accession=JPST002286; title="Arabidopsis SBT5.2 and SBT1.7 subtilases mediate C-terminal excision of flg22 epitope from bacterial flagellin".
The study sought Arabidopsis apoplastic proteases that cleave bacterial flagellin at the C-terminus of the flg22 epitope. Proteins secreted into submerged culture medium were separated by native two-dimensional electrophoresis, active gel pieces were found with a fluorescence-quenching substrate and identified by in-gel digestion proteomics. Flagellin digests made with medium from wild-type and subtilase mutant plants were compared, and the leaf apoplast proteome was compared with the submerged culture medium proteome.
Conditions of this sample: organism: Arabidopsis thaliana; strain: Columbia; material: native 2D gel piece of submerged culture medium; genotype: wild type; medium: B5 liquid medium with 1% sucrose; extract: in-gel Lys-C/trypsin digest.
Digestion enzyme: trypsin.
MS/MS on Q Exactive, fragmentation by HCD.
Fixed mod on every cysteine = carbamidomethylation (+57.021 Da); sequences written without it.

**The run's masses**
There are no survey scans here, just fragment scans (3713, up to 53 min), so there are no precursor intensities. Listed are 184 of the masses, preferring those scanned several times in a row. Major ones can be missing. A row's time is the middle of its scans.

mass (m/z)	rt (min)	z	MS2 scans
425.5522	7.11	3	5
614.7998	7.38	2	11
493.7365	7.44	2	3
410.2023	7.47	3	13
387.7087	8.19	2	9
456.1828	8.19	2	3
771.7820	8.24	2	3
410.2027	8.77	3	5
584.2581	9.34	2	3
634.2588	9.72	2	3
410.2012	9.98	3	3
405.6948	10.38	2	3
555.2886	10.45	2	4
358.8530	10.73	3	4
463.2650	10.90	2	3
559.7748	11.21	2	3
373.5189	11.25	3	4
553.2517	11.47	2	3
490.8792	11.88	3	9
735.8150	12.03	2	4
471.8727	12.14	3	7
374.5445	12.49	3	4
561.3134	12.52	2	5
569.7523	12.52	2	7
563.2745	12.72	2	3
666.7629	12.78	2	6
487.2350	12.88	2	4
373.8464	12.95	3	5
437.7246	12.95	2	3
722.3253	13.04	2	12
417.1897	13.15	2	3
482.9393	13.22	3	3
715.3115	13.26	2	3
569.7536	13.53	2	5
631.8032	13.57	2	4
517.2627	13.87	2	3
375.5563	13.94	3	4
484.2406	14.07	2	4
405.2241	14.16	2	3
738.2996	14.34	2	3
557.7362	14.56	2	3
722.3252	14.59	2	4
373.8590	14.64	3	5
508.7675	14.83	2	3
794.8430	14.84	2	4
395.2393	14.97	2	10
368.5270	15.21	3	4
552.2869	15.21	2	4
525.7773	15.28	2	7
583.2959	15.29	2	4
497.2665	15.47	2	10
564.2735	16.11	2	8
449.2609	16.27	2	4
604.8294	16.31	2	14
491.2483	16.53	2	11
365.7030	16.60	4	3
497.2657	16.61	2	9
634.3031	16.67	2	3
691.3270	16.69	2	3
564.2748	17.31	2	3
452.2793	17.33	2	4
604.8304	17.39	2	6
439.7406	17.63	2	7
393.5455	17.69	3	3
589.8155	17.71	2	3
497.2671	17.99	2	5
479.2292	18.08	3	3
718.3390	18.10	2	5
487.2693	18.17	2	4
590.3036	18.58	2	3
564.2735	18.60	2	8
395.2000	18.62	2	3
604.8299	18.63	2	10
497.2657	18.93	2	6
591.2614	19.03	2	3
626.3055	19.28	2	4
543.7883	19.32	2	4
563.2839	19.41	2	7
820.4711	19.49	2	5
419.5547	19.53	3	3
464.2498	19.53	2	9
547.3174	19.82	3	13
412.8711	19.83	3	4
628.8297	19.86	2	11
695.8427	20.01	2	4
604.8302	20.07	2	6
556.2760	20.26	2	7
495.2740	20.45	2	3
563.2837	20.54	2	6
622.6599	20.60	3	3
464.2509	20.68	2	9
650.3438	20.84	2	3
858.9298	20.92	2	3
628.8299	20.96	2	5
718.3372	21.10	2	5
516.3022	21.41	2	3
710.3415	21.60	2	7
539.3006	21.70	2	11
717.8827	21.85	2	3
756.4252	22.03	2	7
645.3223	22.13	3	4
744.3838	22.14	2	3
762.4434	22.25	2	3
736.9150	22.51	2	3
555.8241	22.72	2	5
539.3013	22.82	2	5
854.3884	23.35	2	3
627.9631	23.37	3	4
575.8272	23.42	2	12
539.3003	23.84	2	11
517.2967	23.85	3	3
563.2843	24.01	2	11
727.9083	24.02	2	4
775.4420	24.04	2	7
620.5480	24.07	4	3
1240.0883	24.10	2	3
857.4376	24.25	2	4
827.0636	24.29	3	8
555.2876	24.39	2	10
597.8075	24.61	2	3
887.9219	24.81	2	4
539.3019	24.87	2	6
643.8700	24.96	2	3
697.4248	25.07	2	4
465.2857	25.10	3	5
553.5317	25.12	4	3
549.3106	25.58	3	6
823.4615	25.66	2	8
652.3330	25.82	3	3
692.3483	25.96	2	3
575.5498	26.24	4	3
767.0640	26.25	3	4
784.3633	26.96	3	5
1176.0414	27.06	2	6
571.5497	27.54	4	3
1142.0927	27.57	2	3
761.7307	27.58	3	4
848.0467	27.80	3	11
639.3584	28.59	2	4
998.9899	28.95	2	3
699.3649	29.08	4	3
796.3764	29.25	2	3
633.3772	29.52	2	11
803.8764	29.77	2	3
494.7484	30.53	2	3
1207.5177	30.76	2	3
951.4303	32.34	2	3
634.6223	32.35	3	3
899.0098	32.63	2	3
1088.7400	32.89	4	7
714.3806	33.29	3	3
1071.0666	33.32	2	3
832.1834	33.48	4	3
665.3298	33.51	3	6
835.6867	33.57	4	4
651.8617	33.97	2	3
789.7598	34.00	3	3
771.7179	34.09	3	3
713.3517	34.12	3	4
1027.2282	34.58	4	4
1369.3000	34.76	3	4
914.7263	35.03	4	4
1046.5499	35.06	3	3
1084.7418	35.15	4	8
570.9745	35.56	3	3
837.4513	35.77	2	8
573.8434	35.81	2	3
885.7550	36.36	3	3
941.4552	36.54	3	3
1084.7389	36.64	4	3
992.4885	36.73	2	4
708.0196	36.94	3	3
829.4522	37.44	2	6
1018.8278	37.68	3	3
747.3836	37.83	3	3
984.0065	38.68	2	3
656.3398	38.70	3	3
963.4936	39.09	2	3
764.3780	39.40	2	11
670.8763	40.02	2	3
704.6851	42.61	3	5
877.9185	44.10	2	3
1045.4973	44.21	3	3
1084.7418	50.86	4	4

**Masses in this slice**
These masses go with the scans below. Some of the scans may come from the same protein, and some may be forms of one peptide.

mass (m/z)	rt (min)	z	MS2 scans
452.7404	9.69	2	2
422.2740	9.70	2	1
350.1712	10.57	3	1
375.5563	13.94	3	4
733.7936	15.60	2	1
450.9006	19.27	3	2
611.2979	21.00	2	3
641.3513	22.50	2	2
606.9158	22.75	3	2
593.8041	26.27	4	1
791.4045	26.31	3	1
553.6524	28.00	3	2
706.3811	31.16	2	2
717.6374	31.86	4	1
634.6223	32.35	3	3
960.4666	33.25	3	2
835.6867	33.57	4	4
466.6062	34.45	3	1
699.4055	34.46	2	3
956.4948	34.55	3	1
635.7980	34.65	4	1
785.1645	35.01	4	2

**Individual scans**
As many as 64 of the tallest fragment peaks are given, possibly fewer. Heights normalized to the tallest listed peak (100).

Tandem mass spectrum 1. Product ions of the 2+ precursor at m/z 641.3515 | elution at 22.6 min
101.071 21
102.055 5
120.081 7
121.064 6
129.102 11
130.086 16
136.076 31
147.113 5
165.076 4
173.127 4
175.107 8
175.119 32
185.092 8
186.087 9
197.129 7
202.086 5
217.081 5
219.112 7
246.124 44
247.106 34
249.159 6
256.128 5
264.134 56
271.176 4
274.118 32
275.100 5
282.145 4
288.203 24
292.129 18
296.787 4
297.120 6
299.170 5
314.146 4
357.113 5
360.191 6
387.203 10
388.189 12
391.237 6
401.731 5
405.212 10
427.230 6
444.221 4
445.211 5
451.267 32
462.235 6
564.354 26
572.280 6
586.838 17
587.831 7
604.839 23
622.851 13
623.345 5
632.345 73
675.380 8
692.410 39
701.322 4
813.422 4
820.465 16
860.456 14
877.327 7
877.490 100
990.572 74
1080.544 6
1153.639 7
Fragment assignments: [(101.071, "a1"), (136.076, "Imm-Y"), (175.119, "y1"), (186.087, "internal GQ"), (264.134, "a2"), (271.176, "y2-NH3"), (274.118, "b2-H2O"), (275.100, "b2-NH3"), (288.203, "y2"), (292.129, "b2"), (299.170, "internal LGQ"), (314.146, "internal GQQ"), (387.203, "b3-H2O"), (388.189, "b3-NH3"), (405.212, "b3"), (427.230, "internal LGQQ"), (444.221, "b4-H2O"), (445.211, "b4-NH3"), (451.267, "y3"), (462.235, "b4"), (564.354, "y4"), (572.280, "b5-H2O"), (632.345, "precursor-H2O(2+)"), (675.380, "y5-NH3"), (692.410, "y5"), (701.322, "b6-NH3"), (813.422, "b7-H2O"), (820.465, "y6"), (860.456, "y7-NH3"), (877.490, "y7"), (990.572, "y8"), (1153.639, "y9")]
Proposed sequence: QYLGQQLYLR 99%

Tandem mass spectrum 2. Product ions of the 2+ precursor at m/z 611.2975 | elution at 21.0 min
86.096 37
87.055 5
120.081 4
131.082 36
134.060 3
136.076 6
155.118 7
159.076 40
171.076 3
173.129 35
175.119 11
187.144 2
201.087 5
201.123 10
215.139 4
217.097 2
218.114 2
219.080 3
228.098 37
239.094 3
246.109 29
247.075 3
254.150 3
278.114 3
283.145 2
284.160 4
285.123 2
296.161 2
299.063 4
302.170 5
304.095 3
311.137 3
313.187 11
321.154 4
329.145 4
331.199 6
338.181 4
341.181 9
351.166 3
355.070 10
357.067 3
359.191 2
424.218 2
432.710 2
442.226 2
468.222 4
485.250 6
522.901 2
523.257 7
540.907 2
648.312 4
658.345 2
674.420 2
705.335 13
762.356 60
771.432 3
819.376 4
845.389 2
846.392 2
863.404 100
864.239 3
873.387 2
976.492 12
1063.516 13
Fragment assignments: [(86.096, "Imm-L/I"), (120.081, "Imm-F"), (131.082, "a2"), (136.076, "Imm-Y"), (159.076, "b2"), (173.129, "internal SI-CO"), (175.119, "y1"), (187.144, "internal IT-CO"), (201.123, "internal SI"), (215.139, "internal IT"), (218.114, "a3"), (228.098, "b3-H2O"), (246.109, "b3"), (278.114, "internal GGY"), (283.145, "internal YF-CO"), (284.160, "internal SIT-H2O"), (302.170, "internal SIT"), (311.137, "internal YF"), (321.154, "y2-NH3"), (331.199, "a4"), (338.181, "y2"), (341.181, "b4-H2O"), (359.191, "b4"), (442.226, "b5-H2O"), (468.222, "y3-NH3"), (485.250, "y3"), (523.257, "y9-H2O(2+)"), (648.312, "y4"), (705.335, "y5"), (762.356, "y6"), (845.389, "y7-H2O"), (846.392, "y7-H2O+i"), (863.404, "y7"), (976.492, "y8"), (1063.516, "y9")]
Proposed sequence: SASITGGYFYR 99%

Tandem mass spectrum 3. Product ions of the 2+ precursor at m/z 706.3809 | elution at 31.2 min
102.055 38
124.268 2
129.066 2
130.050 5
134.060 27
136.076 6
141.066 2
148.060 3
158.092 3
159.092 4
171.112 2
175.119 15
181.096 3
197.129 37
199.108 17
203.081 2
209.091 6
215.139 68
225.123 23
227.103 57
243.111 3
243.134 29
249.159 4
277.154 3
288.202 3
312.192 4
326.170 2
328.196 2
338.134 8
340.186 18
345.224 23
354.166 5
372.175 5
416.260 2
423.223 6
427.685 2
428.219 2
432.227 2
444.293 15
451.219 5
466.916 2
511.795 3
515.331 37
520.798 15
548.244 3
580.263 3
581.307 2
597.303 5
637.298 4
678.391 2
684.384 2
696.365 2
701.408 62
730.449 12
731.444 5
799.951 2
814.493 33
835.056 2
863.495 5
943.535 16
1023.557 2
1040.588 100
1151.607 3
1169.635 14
Fragment assignments: [(102.055, "a1"), (158.092, "y1-NH3"), (159.092, "Imm-W"), (171.112, "internal AV"), (175.119, "y1"), (199.108, "internal EP-CO"), (209.091, "internal EP-H2O"), (215.139, "a2"), (225.123, "b2-H2O"), (227.103, "internal EP"), (243.134, "b2"), (288.202, "y2"), (328.196, "y3-NH3"), (340.186, "internal LEP"), (345.224, "y3"), (354.166, "b3-H2O"), (372.175, "b3"), (444.293, "y4"), (451.219, "b4-H2O"), (511.795, "y9-H2O(2+)"), (515.331, "y5"), (520.798, "y9(2+)"), (580.263, "b5-H2O"), (597.303, "internal PEIWA"), (684.384, "y6-NH3"), (701.408, "y6"), (814.493, "y7"), (943.535, "y8"), (1023.557, "y9-NH3"), (1040.588, "y9"), (1169.635, "y10")]
Proposed sequence: ELEPEIWAVGLR 99%

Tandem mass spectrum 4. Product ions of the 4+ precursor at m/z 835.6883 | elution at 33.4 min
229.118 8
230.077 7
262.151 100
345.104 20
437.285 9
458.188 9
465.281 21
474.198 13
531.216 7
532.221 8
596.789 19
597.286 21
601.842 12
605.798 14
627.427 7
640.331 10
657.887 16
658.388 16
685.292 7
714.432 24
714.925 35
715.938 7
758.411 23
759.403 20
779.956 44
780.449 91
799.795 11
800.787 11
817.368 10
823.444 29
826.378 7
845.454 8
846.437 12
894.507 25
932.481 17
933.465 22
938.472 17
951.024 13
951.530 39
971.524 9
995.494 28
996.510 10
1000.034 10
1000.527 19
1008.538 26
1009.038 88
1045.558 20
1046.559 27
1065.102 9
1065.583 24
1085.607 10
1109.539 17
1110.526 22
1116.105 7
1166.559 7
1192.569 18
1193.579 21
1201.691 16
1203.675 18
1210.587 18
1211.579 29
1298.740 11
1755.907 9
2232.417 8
Fragment assignments: -
Proposed sequence: unassigned

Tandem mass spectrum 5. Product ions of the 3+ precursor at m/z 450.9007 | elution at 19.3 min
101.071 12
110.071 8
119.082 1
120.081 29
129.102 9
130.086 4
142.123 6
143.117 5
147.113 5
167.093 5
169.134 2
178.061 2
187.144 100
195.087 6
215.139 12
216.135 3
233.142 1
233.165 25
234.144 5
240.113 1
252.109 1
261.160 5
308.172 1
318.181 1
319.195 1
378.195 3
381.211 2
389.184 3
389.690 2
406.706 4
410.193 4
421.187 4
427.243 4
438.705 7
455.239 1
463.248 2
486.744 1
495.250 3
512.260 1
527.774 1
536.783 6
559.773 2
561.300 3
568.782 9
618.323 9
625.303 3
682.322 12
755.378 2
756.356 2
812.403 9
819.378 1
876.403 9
Fragment assignments: [(110.071, "Imm-H"), (120.081, "Imm-F"), (129.102, "y1-H2O"), (130.086, "y1-NH3"), (147.113, "y1"), (167.093, "internal GH-CO"), (187.144, "a2"), (195.087, "internal GH"), (215.139, "b2"), (216.135, "y2-H2O"), (233.165, "internal IF-CO"), (234.144, "y2"), (252.109, "internal GHG"), (261.160, "internal IF"), (308.172, "internal IGH"), (318.181, "internal FIG"), (378.195, "y7-CH4SO(2+)"), (381.211, "y3"), (406.706, "y8-CH4SO(2+)"), (410.193, "y7(2+)"), (438.705, "y8(2+)"), (455.239, "internal FIGH"), (463.248, "y9-CH4SO(2+)"), (495.250, "y9(2+)"), (536.783, "y10-CH4SO(2+)"), (559.773, "y10-H2O(2+)"), (561.300, "y5-CH4SO"), (568.782, "y10(2+)"), (618.323, "y6-CH4SO"), (625.303, "y5"), (682.322, "y6"), (755.378, "y7-CH4SO"), (812.403, "y8-CH4SO"), (819.378, "y7"), (876.403, "y8")]
Proposed sequence: TIFIGHGPM(+15.99)FSK 99%

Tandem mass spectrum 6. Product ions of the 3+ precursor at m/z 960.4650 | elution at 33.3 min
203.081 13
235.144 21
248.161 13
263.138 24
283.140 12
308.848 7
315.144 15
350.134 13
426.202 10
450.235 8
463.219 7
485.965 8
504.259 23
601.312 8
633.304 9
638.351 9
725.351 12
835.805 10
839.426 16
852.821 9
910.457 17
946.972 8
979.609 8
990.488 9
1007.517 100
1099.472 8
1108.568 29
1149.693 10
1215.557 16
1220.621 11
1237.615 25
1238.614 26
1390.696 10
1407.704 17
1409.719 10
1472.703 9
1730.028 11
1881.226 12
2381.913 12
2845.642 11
Fragment assignments: [(235.144, "a2"), (248.161, "y2"), (263.138, "b2"), (283.140, "internal PAN"), (315.144, "internal WAG"), (350.134, "internal YAD"), (426.202, "b3"), (463.219, "internal YADL"), (504.259, "y10(2+)"), (638.351, "y6"), (725.351, "b6"), (839.426, "y8"), (910.457, "y9"), (990.488, "y10-NH3"), (1007.517, "y10"), (1099.472, "b10-NH3"), (1108.568, "y11"), (1215.557, "b11"), (1237.615, "y12"), (1238.614, "y12+i"), (1390.696, "y14-NH3"), (1407.704, "y14"), (1472.703, "b13")]
Proposed sequence: YVYADLYGNGVWAGIETPANSGSFVTK 90%

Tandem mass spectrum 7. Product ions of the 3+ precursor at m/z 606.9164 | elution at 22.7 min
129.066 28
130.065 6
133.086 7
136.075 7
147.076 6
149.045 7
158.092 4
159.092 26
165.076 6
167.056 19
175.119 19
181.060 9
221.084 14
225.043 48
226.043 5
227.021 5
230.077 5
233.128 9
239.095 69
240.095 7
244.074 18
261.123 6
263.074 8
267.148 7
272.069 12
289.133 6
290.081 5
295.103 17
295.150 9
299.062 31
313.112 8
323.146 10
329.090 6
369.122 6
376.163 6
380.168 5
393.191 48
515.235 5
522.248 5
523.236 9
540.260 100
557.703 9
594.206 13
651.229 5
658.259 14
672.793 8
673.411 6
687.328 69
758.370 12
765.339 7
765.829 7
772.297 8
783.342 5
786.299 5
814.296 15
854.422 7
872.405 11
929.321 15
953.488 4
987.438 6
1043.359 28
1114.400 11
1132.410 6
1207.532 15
Fragment assignments: [(129.066, "internal GA"), (136.075, "Imm-Y"), (158.092, "y1-NH3"), (175.119, "y1"), (230.077, "internal DN"), (272.069, "b2-H2O"), (289.133, "y2-NH3"), (290.081, "b2"), (323.146, "internal GGAH"), (329.090, "b3-H2O"), (376.163, "y3-NH3"), (393.191, "y3"), (522.248, "y4-H2O"), (523.236, "y4-NH3"), (540.260, "y4"), (557.703, "b11-H2O(2+)"), (594.206, "b6-H2O"), (651.229, "b7-H2O"), (672.793, "y11(2+)"), (687.328, "y5"), (758.370, "y6"), (765.339, "y14(2+)"), (814.296, "b8-H2O"), (872.405, "y7"), (929.321, "b9-H2O"), (987.438, "y8"), (1043.359, "b10-H2O"), (1114.400, "b11-H2O"), (1132.410, "b11"), (1207.532, "y10")]
Proposed sequence: ECGGAHGYDNAFFSMR 99%

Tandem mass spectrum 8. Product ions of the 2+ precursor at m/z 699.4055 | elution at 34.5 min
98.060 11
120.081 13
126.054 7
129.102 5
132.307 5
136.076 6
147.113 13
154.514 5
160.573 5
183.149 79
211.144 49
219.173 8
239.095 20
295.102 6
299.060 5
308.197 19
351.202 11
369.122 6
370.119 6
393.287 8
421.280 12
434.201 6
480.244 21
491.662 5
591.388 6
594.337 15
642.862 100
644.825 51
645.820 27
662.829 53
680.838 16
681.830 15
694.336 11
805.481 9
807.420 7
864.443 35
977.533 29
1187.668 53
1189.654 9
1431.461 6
Fragment assignments: [(120.081, "Imm-F"), (129.102, "y1-H2O"), (147.113, "y1"), (183.149, "a2"), (211.144, "b2"), (308.197, "b3"), (351.202, "y3"), (393.287, "a4"), (421.280, "b4"), (480.244, "y4"), (591.388, "b6"), (594.337, "y11(2+)"), (642.862, "y12(2+)"), (694.336, "y6"), (807.420, "y7"), (864.443, "y8"), (977.533, "y9"), (1187.668, "y11")]
Proposed sequence: IPPIIGLVDEGFK 99%

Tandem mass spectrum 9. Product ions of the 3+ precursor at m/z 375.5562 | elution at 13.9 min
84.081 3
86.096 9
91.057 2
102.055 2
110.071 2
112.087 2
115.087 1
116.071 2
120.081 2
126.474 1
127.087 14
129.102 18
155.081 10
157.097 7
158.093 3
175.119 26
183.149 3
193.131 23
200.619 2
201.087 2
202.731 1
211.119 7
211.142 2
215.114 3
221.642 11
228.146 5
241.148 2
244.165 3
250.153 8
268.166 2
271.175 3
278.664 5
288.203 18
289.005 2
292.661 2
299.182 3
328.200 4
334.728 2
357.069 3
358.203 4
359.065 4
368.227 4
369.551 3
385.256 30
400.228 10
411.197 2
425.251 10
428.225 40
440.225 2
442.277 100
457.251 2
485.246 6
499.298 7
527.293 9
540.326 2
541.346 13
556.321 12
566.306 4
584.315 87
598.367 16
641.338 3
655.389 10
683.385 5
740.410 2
Fragment assignments: [(86.096, "Imm-L/I"), (102.055, "Imm-E"), (112.087, "Imm-R-NH3"), (127.087, "internal GP-CO"), (129.102, "internal VG-CO"), (155.081, "internal GP"), (157.097, "internal VG"), (158.093, "y1-NH3"), (175.119, "y1"), (183.149, "internal PL-CO"), (193.131, "y3(2+)"), (201.087, "internal AE"), (211.119, "b2-NH3"), (211.142, "internal PL"), (221.642, "y4(2+)"), (228.146, "b2"), (268.166, "internal GPL"), (271.175, "y5(2+)"), (288.203, "y2"), (292.661, "b6(2+)"), (299.182, "b3"), (368.227, "y3-NH3"), (369.551, "precursor-H2O(3+)"), (385.256, "y3"), (400.228, "a4"), (411.197, "b4-NH3"), (425.251, "y4-NH3"), (428.225, "b4"), (442.277, "y4"), (499.298, "a5"), (527.293, "b5"), (541.346, "y5"), (556.321, "a6"), (566.306, "b6-H2O"), (584.315, "b6"), (598.367, "y6"), (655.389, "a7"), (683.385, "b7"), (740.410, "b8")]
Proposed sequence: ARAEVGVGPLR 99%

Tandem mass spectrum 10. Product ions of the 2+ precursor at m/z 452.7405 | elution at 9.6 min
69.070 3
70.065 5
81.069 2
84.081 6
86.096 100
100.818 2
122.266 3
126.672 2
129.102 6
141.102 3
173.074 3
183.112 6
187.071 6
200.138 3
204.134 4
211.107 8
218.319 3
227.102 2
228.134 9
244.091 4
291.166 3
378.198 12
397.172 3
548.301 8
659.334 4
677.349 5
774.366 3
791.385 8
Fragment assignments: [(84.081, "Imm-K-NH3"), (86.096, "Imm-L/I"), (129.102, "y1-H2O"), (187.071, "internal EG"), (200.138, "a2"), (204.134, "y2"), (211.107, "b2-NH3"), (228.134, "b2"), (244.091, "internal NE"), (291.166, "y3"), (378.198, "y4"), (397.172, "b4-NH3"), (548.301, "y6"), (659.334, "y7-H2O"), (677.349, "y7"), (774.366, "y8-NH3"), (791.385, "y8")]
Proposed sequence: INEGLSSGK 99%

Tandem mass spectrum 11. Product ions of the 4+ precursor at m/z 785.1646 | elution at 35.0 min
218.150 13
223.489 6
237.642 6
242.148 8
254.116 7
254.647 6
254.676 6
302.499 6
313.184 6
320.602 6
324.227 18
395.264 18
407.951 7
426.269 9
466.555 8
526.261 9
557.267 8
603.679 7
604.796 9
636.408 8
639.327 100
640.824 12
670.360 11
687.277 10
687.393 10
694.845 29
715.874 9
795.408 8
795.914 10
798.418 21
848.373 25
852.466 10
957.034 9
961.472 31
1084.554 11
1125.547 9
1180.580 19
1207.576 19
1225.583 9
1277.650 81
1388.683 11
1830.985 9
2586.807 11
Fragment assignments: [(218.150, "y2"), (242.148, "internal IQ"), (313.184, "internal AIQ"), (324.227, "internal PLL"), (395.264, "internal PLLA"), (426.269, "internal LAIQ"), (557.267, "internal PSSWV"), (636.408, "internal PLLAIQ"), (639.327, "y13(2+)"), (670.360, "b6"), (687.393, "y7"), (694.845, "y14-NH3(2+)"), (795.408, "y16(2+)"), (795.914, "y16(2+)+i"), (798.418, "b7"), (957.034, "y19(2+)"), (961.472, "b8"), (1180.580, "y12"), (1207.576, "b10-H2O"), (1225.583, "b10"), (1277.650, "y13"), (1388.683, "y14-NH3")]
Proposed sequence: IPSSWVQYYTPLLAIQPPSGHDAADIVAK 90%

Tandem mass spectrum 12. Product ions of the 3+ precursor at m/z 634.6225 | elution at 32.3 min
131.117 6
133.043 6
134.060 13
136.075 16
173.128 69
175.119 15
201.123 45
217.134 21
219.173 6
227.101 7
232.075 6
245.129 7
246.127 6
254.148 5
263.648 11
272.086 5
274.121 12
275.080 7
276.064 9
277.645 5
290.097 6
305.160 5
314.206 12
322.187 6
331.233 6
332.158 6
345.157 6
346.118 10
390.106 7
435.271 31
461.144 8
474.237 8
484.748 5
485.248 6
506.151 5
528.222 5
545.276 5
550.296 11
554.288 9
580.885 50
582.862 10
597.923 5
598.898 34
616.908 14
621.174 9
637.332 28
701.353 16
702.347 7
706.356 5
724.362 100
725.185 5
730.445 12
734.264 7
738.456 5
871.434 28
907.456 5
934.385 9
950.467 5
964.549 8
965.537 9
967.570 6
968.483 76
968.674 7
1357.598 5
Fragment assignments: [(133.043, "Imm-C(cam)"), (173.128, "a2"), (175.119, "y1"), (201.123, "b2"), (217.134, "internal PF-CO"), (232.075, "internal CA"), (245.129, "internal PF"), (246.127, "internal LC-CO"), (272.086, "internal SSD-H2O"), (274.121, "internal LC"), (275.080, "internal NC"), (276.064, "internal CD"), (290.097, "internal SSD"), (305.160, "y2-NH3"), (314.206, "b3"), (322.187, "y2"), (332.158, "internal PFS"), (345.157, "internal LCA"), (346.118, "internal CAN"), (390.106, "internal NCD"), (435.271, "y3"), (461.144, "internal ANCD"), (474.237, "b4"), (484.748, "y8(2+)"), (485.248, "y8(2+)+i"), (506.151, "internal CANC"), (545.276, "b5"), (550.296, "y4"), (637.332, "y5"), (706.356, "y6-H2O"), (724.362, "y6"), (871.434, "y7"), (934.385, "b8"), (950.467, "y8-H2O"), (968.483, "y8"), (1357.598, "y11")]
Proposed sequence: SILCANCDPFSSDLFR 99%

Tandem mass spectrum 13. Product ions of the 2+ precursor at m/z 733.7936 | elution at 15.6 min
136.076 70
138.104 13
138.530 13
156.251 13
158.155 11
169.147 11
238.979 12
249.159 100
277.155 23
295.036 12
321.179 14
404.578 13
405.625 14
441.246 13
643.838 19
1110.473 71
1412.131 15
Fragment assignments: [(321.179, "y3")]
Proposed sequence: M(+15.99)EEGGSSHDAESSK 40%

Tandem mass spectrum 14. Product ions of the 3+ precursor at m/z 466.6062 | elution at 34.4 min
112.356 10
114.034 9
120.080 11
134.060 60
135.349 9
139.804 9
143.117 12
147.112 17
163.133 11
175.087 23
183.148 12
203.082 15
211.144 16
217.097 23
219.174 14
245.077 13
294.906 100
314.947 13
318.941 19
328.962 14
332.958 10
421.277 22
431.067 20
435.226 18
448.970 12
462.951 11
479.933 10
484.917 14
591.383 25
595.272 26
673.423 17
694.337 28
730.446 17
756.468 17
The same neutral mass as scan 8, in a different charge state and at about the same time. The peaks in common include scan 8's b2, b4, b6, y1 and y6.
Fragment assignments: [(120.080, "Imm-F"), (147.112, "y1"), (183.148, "a2"), (211.144, "b2"), (421.277, "b4"), (591.383, "b6"), (595.272, "y5"), (694.337, "y6")]
Proposed sequence: IPPIIGLVDEGFK 99%

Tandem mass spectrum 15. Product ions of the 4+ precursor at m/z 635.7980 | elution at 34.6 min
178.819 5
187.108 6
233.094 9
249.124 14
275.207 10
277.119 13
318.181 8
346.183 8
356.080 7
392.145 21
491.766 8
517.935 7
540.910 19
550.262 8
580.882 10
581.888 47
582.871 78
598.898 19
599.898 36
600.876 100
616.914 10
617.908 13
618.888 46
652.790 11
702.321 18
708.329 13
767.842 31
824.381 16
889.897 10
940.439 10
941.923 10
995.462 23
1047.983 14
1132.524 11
Fragment assignments: [(187.108, "y3-NH3(2+)"), (275.207, "y2"), (318.181, "b3"), (392.145, "internal FED"), (550.262, "y4"), (652.790, "y12(2+)"), (702.321, "y13(2+)"), (708.329, "y6"), (767.842, "y14(2+)"), (824.381, "y15(2+)"), (889.897, "y16(2+)"), (940.439, "y17(2+)"), (995.462, "y9"), (1132.524, "y10")]
Proposed sequence: GIFEDVTMIMVGDHGMVGTCDKK 99%

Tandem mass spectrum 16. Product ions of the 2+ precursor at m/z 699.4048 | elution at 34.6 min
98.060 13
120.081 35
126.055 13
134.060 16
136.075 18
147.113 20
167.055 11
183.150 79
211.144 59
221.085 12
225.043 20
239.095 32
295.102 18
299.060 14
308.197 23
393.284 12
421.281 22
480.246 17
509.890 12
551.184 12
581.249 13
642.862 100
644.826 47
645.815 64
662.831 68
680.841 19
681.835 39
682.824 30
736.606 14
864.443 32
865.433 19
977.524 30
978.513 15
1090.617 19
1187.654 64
The same precursor as scan 8 and at about the same time. Shared peaks include that scan's b3, b4, y1, y4, y8, y9, y11 and y12(2+).
Fragment assignments: [(120.081, "Imm-F"), (147.113, "y1"), (183.150, "a2"), (211.144, "b2"), (308.197, "b3"), (393.284, "a4"), (421.281, "b4"), (480.246, "y4"), (642.862, "y12(2+)"), (864.443, "y8"), (977.524, "y9"), (1090.617, "y10"), (1187.654, "y11")]
Proposed sequence: IPPIIGLVDEGFK 99%

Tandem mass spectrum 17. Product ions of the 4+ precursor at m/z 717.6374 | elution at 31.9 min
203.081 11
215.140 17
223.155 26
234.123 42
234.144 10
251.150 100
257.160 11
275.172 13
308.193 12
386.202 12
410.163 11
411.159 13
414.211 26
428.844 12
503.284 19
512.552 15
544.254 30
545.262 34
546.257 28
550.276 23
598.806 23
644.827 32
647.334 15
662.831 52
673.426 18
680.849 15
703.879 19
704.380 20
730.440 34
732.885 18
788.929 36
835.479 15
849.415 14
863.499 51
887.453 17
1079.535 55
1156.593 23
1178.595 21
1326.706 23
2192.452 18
Fragment assignments: [(223.155, "a2"), (251.150, "b2"), (257.160, "y2-H2O"), (275.172, "y2"), (386.202, "y3-H2O"), (414.211, "b3"), (503.284, "y4"), (550.276, "b9(2+)"), (598.806, "b10(2+)"), (647.334, "b11(2+)"), (703.879, "b12(2+)"), (704.380, "b12(2+)+i"), (788.929, "b14(2+)"), (835.479, "y7"), (1079.535, "y9"), (1178.595, "y10")]
Proposed sequence: LHYVDSDRIPPIIGLVDEGFKVEQK 99%

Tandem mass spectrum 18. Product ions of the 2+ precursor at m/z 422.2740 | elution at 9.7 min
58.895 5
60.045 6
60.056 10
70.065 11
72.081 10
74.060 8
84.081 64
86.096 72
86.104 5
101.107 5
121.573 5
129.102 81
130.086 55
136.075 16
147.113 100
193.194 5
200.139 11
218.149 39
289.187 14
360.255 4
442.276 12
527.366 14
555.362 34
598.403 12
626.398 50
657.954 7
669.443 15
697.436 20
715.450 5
Fragment assignments: [(72.081, "Imm-V"), (84.081, "Imm-K-NH3"), (101.107, "a1"), (129.102, "y1-H2O"), (130.086, "y1-NH3"), (147.113, "y1"), (200.139, "y2-H2O"), (218.149, "y2"), (289.187, "y3"), (527.366, "a5"), (555.362, "b5"), (598.403, "a6"), (626.398, "b6"), (669.443, "a7"), (697.436, "b7"), (715.450, "y7")]
Proposed sequence: KKQVAAAK 85%; else RAITIAAK 10%
The fragments do not clearly separate these candidates.

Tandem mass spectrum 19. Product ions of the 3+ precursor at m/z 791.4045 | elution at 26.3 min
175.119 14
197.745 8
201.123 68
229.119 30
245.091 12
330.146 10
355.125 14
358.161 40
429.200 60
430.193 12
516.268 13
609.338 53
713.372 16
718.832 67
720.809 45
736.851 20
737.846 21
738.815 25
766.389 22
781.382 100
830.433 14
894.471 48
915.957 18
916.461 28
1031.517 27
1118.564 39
Fragment assignments: [(175.119, "y1"), (201.123, "a2"), (229.119, "b2"), (358.161, "b3"), (429.200, "b4"), (516.268, "y9(2+)"), (609.338, "y5"), (781.382, "y7"), (894.471, "y8"), (915.957, "y17(2+)"), (916.461, "y17(2+)+i"), (1031.517, "y9"), (1118.564, "y10")]
Proposed sequence: DIEALGDKPAMISHIGDISYAR 90%

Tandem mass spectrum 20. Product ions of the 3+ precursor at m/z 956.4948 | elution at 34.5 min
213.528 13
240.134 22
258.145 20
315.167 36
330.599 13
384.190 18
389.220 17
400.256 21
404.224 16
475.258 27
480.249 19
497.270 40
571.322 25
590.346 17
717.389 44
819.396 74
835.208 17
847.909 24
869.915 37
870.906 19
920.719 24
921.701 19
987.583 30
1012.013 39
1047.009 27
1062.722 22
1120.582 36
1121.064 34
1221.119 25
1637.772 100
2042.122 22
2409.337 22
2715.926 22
Fragment assignments: [(240.134, "b3-H2O"), (258.145, "b3"), (315.167, "b4"), (389.220, "internal FALG"), (404.224, "y3"), (475.258, "y4"), (497.270, "b6-H2O"), (571.322, "y5-NH3"), (717.389, "y6"), (819.396, "y14(2+)"), (869.915, "y15(2+)"), (1047.009, "y19(2+)"), (1120.582, "y20(2+)"), (1637.772, "y14")]
Proposed sequence: GSIGLSIFALGLTPYTNSKDDEIATQR 90%

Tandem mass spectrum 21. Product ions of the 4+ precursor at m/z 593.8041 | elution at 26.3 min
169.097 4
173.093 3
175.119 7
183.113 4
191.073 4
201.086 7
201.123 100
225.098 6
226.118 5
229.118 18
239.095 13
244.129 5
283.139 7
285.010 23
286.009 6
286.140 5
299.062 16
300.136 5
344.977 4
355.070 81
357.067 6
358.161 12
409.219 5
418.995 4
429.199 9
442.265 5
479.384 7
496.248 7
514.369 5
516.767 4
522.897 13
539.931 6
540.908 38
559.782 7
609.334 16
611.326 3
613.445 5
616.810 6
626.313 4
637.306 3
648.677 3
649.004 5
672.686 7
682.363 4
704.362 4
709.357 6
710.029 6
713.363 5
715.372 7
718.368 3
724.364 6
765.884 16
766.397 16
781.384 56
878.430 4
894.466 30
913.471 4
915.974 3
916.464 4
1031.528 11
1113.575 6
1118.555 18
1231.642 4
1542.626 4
The same neutral mass as scan 19, at another charge and at about the same time. Recurring here: scan 19's b4, y1, y5, y7, y8, y9, y10 and y17(2+).
Fragment assignments: [(169.097, "internal PA"), (173.093, "internal EA-CO"), (175.119, "y1"), (201.086, "internal EA"), (201.123, "a2"), (225.098, "internal SH"), (229.118, "b2"), (244.129, "internal DK"), (286.140, "internal LGD"), (300.136, "internal PAM"), (358.161, "b3"), (409.219, "y3"), (429.199, "b4"), (496.248, "y4"), (559.782, "y10(2+)"), (609.334, "y5"), (626.313, "b18(3+)"), (648.677, "y18(3+)"), (715.372, "y20(3+)"), (724.364, "y6"), (765.884, "y14(2+)"), (781.384, "y7"), (894.466, "y8"), (915.974, "y17(2+)"), (1031.528, "y9"), (1118.555, "y10"), (1231.642, "y11")]
Proposed sequence: DIEALGDKPAMISHIGDISYAR 99%

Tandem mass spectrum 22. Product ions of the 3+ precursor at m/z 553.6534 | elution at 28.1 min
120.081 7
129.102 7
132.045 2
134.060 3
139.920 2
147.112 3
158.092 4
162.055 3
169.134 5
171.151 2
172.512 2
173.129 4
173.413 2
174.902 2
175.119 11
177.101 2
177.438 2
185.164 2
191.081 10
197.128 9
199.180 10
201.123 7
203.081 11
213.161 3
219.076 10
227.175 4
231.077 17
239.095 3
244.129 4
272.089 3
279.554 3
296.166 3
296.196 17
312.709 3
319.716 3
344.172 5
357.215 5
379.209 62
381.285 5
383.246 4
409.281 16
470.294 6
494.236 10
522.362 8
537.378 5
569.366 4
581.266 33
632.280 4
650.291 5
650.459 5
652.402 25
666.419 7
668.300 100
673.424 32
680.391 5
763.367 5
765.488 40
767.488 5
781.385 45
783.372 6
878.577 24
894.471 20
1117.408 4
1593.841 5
Fragment assignments: [(120.081, "Imm-F"), (158.092, "y1-NH3"), (169.134, "internal PV-CO"), (175.119, "y1"), (185.164, "internal VL-CO"), (197.128, "internal PV"), (199.180, "internal LL-CO"), (201.123, "a2"), (213.161, "internal VL"), (227.175, "internal LL"), (244.129, "internal DK"), (296.196, "internal PVV"), (357.215, "b3"), (379.209, "y3"), (383.246, "b7(2+)"), (409.281, "internal PVVL"), (494.236, "y4"), (522.362, "internal PVVLL"), (581.266, "y5"), (650.291, "y6-H2O"), (652.402, "b6"), (668.300, "y6"), (763.367, "y7-H2O"), (765.488, "b7"), (781.385, "y7"), (878.577, "b8"), (894.471, "y8")]
Proposed sequence: LDKPVVLLISSDGFR 99%

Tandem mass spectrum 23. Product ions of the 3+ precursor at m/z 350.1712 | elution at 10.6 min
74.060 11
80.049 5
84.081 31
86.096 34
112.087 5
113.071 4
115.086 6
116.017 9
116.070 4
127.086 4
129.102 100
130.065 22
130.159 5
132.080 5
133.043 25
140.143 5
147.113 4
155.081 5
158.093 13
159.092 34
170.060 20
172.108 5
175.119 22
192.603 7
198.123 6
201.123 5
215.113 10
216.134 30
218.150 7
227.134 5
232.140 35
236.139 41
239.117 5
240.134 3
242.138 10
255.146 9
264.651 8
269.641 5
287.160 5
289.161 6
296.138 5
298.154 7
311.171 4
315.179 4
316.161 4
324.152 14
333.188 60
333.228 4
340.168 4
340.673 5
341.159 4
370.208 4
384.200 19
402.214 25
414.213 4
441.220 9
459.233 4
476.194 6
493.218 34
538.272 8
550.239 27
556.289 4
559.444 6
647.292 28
Fragment assignments: [(74.060, "Imm-T"), (84.081, "Imm-K-NH3"), (112.087, "Imm-R-NH3"), (127.086, "internal PG-CO"), (133.043, "Imm-C(cam)"), (155.081, "internal PG"), (158.093, "y1-NH3"), (159.092, "Imm-W"), (175.119, "y1"), (192.603, "b3-H2O(2+)"), (198.123, "b2-H2O"), (215.113, "y2-NH3"), (216.134, "b2"), (232.140, "y2"), (269.641, "b5-H2O(2+)"), (315.179, "y3-H2O"), (316.161, "y3-NH3"), (324.152, "y6(2+)"), (333.188, "y3"), (341.159, "internal WPG"), (384.200, "b3-H2O"), (402.214, "b3"), (476.194, "y4-NH3"), (493.218, "y4"), (538.272, "b5-H2O"), (550.239, "y5"), (556.289, "b5"), (647.292, "y6")]
Proposed sequence: SKWPGCTGR 98%

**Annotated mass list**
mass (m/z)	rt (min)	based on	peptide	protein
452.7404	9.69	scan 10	INEGLSSGK	Alkaline-phosphatase-like family protein (Q9SU83)
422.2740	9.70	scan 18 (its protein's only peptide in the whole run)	KKQVAAAK	infC (rests on one peptide)
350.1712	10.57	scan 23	SKWPGCTGR	HIPL1
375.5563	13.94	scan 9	ARAEVGVGPLR	ATCAPE3
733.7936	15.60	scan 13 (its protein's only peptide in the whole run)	M(+15.99)EEGGSSHDAESSK (only a guess)	AGL1, if the peptide is right (rests on one peptide)
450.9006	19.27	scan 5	TIFIGHGPM(+15.99)FSK	Alkaline-phosphatase-like family protein (Q9SU83)
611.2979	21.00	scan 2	SASITGGYFYR	HIPL1
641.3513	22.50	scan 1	QYLGQQLYLR	hypothetical protein (A0A178WJJ9)
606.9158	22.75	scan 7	ECGGAHGYDNAFFSMR	Alkaline-phosphatase-like family protein (Q9SU83)
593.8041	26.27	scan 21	DIEALGDKPAMISHIGDISYAR	PAP2
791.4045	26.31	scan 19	DIEALGDKPAMISHIGDISYAR	PAP2
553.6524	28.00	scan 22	LDKPVVLLISSDGFR	Alkaline-phosphatase-like family protein (Q9SU83)
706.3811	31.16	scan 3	ELEPEIWAVGLR	HIPL1
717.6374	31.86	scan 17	LHYVDSDRIPPIIGLVDEGFKVEQK	Alkaline-phosphatase-like family protein (Q9SU83)
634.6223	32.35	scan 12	SILCANCDPFSSDLFR	HIPL1
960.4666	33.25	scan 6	YVYADLYGNGVWAGIETPANSGSFVTK	HIPL1
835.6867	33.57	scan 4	unassigned	-
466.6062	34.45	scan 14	IPPIIGLVDEGFK	Alkaline-phosphatase-like family protein (Q9SU83)
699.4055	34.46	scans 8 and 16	IPPIIGLVDEGFK	Alkaline-phosphatase-like family protein (Q9SU83)
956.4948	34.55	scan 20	GSIGLSIFALGLTPYTNSKDDEIATQR	BGLU8
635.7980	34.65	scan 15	GIFEDVTMIMVGDHGMVGTCDKK	Alkaline-phosphatase-like family protein (Q9SU83)
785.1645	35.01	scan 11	IPSSWVQYYTPLLAIQPPSGHDAADIVAK	Alkaline-phosphatase-like family protein (Q9SU83)

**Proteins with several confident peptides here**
- Scans 2, 3, 6, 12 and 23: 5 peptides of HIPL1 protein (HIPL1, Q9SSG3, Arabidopsis thaliana). These scans cover residues 79-94, 294-302, 443-454, 537-547 and 558-584 of its 695 residues.
- Scans 5, 7, 8, 10, 11, 14, 15, 16, 17 and 22: 8 peptides of Alkaline-phosphatase-like family protein (At4g29680, Q9SU83, Arabidopsis thaliana). These scans cover residues 104-118, 306-328, 341-378, 397-421 and 427-454 of its 496 residues.